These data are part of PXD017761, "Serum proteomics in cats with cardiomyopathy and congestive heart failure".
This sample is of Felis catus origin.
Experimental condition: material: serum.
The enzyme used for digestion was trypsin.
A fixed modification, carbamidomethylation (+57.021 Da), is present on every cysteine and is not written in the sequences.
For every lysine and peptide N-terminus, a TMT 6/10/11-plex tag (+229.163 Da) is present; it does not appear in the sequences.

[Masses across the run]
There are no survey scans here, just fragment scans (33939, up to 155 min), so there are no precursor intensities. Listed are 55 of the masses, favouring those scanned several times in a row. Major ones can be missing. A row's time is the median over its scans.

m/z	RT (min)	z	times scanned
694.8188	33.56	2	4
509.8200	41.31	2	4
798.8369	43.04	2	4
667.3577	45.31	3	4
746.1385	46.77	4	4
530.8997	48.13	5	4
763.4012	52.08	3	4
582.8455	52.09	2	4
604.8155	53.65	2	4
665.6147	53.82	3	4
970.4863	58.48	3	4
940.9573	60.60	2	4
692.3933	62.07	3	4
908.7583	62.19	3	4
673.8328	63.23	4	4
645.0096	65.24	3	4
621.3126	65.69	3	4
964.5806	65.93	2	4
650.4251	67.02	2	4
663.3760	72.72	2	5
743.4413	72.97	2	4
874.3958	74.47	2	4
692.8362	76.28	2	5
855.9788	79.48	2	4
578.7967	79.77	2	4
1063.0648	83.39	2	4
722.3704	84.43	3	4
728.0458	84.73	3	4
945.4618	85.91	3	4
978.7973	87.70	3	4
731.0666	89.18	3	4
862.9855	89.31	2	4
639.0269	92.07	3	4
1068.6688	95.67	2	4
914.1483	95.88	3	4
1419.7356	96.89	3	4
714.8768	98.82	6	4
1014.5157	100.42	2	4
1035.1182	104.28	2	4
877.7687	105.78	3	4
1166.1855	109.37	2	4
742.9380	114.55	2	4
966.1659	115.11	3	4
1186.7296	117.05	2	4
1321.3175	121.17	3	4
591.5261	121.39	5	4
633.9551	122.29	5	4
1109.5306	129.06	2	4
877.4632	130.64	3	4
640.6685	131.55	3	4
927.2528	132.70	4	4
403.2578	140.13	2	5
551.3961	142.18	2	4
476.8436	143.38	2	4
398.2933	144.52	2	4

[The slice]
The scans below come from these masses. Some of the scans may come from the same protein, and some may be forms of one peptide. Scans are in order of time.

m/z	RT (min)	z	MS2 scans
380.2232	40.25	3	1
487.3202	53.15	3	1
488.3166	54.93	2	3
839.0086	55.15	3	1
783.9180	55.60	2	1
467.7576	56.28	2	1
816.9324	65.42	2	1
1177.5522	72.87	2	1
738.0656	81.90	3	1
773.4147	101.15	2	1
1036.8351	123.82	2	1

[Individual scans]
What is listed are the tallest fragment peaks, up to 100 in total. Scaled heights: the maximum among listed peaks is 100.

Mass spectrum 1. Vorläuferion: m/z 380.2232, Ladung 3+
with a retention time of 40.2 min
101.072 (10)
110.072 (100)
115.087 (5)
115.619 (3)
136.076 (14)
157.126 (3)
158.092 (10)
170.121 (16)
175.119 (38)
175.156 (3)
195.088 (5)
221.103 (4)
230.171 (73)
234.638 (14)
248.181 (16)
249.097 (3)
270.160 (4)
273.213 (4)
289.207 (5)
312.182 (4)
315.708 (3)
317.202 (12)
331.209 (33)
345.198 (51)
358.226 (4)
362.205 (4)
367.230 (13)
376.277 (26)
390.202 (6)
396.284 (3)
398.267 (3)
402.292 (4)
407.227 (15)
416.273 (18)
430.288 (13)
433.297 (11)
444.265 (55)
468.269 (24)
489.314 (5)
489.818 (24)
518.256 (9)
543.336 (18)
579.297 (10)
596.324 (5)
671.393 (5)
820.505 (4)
Annotated peaks:
y1 +R 175.119
y3 +GV 331.209
y4 +H 468.269
y4(2+) 234.638
y5 +Q 596.324
b1 +D 345.198
b2 +V 444.265
b3 +V 543.336
b4 +Q 671.393
y1-NH3 158.092
y5-NH3 579.297
a1 317.202
a2 416.273
int. HG 195.088
immonium Q 101.072
immonium H 110.072
whole tag 230.171
Match: DVVQHGVR
Chance of being right: 99%
Could also be: none close
Source protein: Peptidoglycan recognition protein 2 (PGLYRP2, A0ABI8A178)

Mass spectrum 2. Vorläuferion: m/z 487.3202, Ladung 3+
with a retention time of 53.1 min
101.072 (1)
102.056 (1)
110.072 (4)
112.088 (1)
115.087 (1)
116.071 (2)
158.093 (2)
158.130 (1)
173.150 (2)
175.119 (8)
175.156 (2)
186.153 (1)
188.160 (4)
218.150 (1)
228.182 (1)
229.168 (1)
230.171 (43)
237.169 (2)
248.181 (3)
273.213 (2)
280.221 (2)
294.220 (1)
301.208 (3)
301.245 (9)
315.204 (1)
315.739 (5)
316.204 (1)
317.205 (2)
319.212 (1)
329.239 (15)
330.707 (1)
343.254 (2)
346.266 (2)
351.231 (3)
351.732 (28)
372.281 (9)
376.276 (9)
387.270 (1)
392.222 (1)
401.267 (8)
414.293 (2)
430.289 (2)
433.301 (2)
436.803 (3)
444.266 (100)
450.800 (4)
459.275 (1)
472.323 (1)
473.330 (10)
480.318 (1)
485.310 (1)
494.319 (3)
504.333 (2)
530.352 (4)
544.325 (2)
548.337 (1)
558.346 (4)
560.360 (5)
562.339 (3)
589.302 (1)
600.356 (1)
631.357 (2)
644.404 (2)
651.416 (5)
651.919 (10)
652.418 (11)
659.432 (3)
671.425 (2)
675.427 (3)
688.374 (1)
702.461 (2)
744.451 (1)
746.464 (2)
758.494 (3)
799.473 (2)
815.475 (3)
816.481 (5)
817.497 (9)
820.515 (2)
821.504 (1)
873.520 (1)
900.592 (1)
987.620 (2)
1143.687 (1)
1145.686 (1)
Annotated peaks:
y1 +K 376.276
y2 +P 473.330
y2(2+) 237.169
y3 +S 560.360
b1 +V 329.239
b2 +D 444.266
b4 +VK 900.592
b4(2+) 450.800
b5 +S 987.620
b5(2+) 494.319
b5-H2O(2+) 485.310
a1 301.245
whole tag 230.171
Match: VDVKSPK
Chance of being right: 90%
Could also be: none close
Source protein: AHNAK nucleoprotein (AHNAK, A0ABI8ARF9)

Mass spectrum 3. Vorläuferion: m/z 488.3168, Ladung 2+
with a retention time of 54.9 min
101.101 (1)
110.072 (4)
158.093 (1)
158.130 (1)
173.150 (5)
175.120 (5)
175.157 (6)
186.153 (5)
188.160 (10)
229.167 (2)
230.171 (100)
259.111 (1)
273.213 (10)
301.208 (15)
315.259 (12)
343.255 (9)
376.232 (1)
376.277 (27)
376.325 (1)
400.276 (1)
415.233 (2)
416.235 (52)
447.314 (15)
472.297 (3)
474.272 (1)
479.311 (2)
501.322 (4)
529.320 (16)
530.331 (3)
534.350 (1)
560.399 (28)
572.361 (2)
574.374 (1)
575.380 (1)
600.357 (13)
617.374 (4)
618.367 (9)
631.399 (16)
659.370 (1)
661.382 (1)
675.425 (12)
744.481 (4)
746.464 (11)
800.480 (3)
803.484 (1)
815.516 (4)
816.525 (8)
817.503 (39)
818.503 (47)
Annotated peaks: no ion series assigned
Match: no confident match

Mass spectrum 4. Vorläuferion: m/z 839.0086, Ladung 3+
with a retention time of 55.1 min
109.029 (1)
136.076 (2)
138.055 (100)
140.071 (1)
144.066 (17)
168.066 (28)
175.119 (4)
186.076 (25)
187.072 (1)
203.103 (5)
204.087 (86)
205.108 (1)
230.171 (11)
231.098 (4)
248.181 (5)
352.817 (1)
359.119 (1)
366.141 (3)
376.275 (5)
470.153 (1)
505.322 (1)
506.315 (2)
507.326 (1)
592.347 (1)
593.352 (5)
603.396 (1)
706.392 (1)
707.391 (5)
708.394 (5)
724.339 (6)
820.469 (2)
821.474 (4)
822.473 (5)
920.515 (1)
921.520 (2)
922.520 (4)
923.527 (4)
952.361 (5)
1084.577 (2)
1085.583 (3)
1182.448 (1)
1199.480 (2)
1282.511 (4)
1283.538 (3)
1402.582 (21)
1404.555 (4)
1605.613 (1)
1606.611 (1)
Annotated peaks: no ion series assigned
Match: no confident match

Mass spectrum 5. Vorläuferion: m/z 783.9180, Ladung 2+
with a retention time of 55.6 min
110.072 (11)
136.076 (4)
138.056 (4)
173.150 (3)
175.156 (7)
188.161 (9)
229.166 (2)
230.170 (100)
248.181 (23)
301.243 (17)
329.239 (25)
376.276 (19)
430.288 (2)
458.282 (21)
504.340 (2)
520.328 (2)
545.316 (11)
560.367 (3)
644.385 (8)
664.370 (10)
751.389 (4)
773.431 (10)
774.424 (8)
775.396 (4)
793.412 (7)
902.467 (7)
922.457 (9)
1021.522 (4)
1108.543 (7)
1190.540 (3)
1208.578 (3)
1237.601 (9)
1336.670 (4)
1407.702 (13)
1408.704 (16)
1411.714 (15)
Annotated peaks:
y1 +K 376.276
y2 +Q 504.340
y3 +C 664.370
y4 +E 793.412
y5 +E 922.457
y6 +V 1021.522
y7 +S 1108.543
y8 +E 1237.601
b1 +V 329.239
b2 +E 458.282
b3 +S 545.316
b4 +V 644.385
b5 +E 773.431
b6 +E 902.467
y4-H2O 775.396
a1 301.243
a2 430.288
precursor-H2O(2+) 774.424
whole tag 230.170
Match: VESVEECQK via the M+1 peak
Chance of being right: 99%
Could also be: none close
Source protein: Kallikrein B1 (KLKB1, A0ABI7X684)

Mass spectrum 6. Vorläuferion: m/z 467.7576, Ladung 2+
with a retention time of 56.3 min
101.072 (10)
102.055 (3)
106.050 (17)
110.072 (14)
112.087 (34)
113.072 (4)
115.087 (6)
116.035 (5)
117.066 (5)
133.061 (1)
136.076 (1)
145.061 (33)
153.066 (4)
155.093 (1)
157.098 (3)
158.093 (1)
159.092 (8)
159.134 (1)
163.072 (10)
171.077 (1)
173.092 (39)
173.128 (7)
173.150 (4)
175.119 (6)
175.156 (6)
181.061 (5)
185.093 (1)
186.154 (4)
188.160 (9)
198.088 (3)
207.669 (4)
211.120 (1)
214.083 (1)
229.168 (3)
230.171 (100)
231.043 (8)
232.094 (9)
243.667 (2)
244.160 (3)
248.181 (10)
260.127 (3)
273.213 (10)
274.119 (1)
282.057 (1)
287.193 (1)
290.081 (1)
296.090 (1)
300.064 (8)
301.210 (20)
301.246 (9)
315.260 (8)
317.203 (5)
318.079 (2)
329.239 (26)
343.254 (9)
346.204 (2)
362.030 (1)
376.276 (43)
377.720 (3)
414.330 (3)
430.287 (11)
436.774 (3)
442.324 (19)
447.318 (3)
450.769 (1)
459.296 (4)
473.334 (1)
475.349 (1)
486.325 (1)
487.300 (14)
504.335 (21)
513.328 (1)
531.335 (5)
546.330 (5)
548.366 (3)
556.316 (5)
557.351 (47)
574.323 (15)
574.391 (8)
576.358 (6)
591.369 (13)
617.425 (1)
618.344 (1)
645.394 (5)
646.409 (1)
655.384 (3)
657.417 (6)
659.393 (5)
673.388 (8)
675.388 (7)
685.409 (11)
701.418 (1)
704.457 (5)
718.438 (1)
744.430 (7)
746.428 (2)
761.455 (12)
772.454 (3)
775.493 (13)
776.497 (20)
Annotated peaks:
y1 +S 106.050
y2 +G 163.072
b1 +V 329.239
b2 +I 442.324
b3 +D 557.351
b4 +Q 685.409
y2-H2O 145.061
y3-H2O 232.094
a1 301.246
a2 414.330
a4 657.417
immonium Q 101.072
whole tag 230.171
Match: VIDQSGS
Chance of being right: 98%
Could also be: none close
Source protein: Prothrombin (F2, A0ABI7XSQ2)

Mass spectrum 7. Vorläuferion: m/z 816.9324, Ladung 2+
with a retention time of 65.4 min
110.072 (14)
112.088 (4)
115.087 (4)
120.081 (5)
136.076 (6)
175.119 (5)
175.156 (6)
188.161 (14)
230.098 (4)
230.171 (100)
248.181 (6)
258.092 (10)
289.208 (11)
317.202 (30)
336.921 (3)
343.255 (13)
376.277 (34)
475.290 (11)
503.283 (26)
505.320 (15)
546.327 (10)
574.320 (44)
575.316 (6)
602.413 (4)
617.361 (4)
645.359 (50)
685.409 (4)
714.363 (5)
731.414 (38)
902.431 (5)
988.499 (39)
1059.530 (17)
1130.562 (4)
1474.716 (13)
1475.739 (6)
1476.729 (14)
Annotated peaks:
y1 +K 376.277
y2 +E 505.320
y4 +PE 731.414
y6 +PC 988.499
y7 +A 1059.530
y8 +A 1130.562
b1 +S 317.202
b2 +W 503.283
b3 +A 574.320
b4 +A 645.359
b6 +PC 902.431
a1 289.208
a2 475.290
a3 546.327
a4 617.361
int. PC-CO 230.098
int. PC 258.092
whole tag 230.171
Match: SWAAPCPEEK
Chance of being right: 99%
Could also be: none close
Source protein: Phosphatidylinositol-glycan-specific phospholipase D (GPLD1, A0ABI7ZE68)

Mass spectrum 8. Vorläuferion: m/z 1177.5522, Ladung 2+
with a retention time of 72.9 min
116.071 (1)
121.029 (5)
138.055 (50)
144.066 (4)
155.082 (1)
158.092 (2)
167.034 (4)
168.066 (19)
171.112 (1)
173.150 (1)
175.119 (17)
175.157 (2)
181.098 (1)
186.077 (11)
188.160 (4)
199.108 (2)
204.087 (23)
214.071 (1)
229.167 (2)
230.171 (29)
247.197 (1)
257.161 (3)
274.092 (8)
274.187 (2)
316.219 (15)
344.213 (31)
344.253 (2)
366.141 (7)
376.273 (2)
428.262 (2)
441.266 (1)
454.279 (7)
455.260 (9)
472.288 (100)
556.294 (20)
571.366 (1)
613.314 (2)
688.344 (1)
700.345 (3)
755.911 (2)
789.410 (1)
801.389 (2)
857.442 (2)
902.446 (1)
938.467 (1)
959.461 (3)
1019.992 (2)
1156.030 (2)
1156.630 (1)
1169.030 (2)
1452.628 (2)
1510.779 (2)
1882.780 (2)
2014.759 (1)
Annotated peaks:
y1 +R 175.119
y2 +V 274.187
y4 +PT 472.288
y7 +TTD 789.410
b1 +N 344.213
b2 +P 441.266
b3 +D 556.294
b4 +G 613.314
b5 +S 700.345
b6 +T 801.389
b7 +T 902.446
b8 +G 959.461
y1-NH3 158.092
y2-NH3 257.161
y4-H2O 454.279
y4-NH3 455.260
a1 316.219
precursor-NH3(2+) 1169.030
int. GP 155.082
int. PT-CO 171.112
int. PT-H2O 181.098
int. PT 199.108
whole tag 230.171
Match: NPDGSTTGPWCYTTDPTVR
Chance of being right: 99%
Could also be: none close
Source protein: Prothrombin (F2, A0ABI7XSQ2)

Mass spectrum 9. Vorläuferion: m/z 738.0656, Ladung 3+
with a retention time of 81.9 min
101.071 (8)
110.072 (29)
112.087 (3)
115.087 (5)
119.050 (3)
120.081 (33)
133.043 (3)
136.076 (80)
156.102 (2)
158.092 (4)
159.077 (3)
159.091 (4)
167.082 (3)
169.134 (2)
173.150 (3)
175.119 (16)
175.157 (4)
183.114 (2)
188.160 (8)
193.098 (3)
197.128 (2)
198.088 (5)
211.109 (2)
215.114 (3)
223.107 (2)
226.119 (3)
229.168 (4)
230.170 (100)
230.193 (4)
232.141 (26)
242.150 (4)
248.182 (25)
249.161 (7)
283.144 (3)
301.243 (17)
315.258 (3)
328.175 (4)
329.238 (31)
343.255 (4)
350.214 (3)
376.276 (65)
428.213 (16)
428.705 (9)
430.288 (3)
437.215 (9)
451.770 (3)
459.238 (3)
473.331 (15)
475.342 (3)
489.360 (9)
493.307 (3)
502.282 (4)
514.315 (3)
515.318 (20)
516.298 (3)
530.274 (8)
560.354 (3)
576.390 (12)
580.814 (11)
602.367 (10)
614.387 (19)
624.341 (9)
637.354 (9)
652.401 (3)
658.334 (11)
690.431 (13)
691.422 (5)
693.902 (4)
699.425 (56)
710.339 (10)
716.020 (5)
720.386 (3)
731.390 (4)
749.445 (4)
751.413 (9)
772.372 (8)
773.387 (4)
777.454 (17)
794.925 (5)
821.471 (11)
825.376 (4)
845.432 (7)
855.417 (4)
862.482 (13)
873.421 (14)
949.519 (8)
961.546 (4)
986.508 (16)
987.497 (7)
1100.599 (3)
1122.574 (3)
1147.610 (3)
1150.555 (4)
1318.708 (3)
Annotated peaks:
y1 +K 376.276
y2 +L 489.360
y3 +S 576.390
y4 +N 690.431
y5 +M 821.471
y6 +Q 949.519
b2 +DN 459.238
b3 +A 530.274
b4 +Q 658.334
b5 +N 772.372
b6 +T 873.421
b7 +L 986.508
b6-H2O 855.417
a3 502.282
a6 845.432
immonium Q 101.071
immonium Y 136.076
whole tag 230.170
Match: DNAQNTLYLQMNSLK via the M+1 peak
Chance of being right: 90%
Could also be: none close

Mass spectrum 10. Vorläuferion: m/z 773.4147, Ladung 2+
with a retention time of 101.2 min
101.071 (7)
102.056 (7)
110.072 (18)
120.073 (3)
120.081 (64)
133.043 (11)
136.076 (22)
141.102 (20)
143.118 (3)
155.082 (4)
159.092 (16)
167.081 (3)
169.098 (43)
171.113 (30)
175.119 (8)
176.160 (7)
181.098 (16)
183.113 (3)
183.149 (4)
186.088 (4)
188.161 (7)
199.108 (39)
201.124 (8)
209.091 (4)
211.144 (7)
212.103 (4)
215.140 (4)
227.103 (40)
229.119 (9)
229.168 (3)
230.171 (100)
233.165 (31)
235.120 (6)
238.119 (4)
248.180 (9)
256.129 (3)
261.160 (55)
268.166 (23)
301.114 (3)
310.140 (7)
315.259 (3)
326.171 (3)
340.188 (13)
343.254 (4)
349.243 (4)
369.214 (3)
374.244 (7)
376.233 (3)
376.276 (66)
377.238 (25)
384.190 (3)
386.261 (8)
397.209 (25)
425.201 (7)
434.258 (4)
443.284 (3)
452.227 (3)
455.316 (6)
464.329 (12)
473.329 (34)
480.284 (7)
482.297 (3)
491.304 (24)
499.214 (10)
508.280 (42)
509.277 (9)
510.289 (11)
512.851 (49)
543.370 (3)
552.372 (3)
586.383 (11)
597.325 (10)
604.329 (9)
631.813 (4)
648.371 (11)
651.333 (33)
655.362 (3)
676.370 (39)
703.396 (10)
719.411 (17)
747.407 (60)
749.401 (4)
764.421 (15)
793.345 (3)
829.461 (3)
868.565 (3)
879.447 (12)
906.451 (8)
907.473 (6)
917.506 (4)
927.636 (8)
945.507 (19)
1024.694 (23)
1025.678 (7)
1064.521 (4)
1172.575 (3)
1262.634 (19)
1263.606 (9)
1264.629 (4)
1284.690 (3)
Annotated peaks: no ion series assigned
Match: no peptide assigned

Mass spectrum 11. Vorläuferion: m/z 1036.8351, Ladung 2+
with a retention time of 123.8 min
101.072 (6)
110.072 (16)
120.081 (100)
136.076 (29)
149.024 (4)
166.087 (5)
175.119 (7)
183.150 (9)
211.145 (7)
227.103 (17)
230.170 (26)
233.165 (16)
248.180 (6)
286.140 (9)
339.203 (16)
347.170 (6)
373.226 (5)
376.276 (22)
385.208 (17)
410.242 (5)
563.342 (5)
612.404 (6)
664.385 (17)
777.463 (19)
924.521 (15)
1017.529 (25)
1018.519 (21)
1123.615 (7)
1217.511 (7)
Annotated peaks: no ion series assigned
Match: no peptide assigned

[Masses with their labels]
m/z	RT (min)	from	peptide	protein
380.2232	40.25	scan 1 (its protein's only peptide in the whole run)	DVVQHGVR	PGLYRP2 (rests on one peptide)
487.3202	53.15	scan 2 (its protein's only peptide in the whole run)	VDVKSPK	AHNAK (rests on one peptide)
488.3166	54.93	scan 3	unknown	-
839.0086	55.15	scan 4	unknown	-
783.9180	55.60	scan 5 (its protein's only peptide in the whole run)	VESVEECQK via the M+1 peak	KLKB1 (rests on one peptide)
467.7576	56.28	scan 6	VIDQSGS	Prothrombin (A0ABI7XSQ2)
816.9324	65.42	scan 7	SWAAPCPEEK	GPLD1
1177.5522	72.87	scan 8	NPDGSTTGPWCYTTDPTVR	Prothrombin (A0ABI7XSQ2)
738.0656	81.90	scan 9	DNAQNTLYLQMNSLK via the M+1 peak	-
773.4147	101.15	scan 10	unknown	-
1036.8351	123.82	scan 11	unknown	-

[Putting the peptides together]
- Scans 6 and 8: 2 peptides of Prothrombin (F2, A0ABI7XSQ2). These scans cover residues 160-178 and 616-622 of its 622 residues.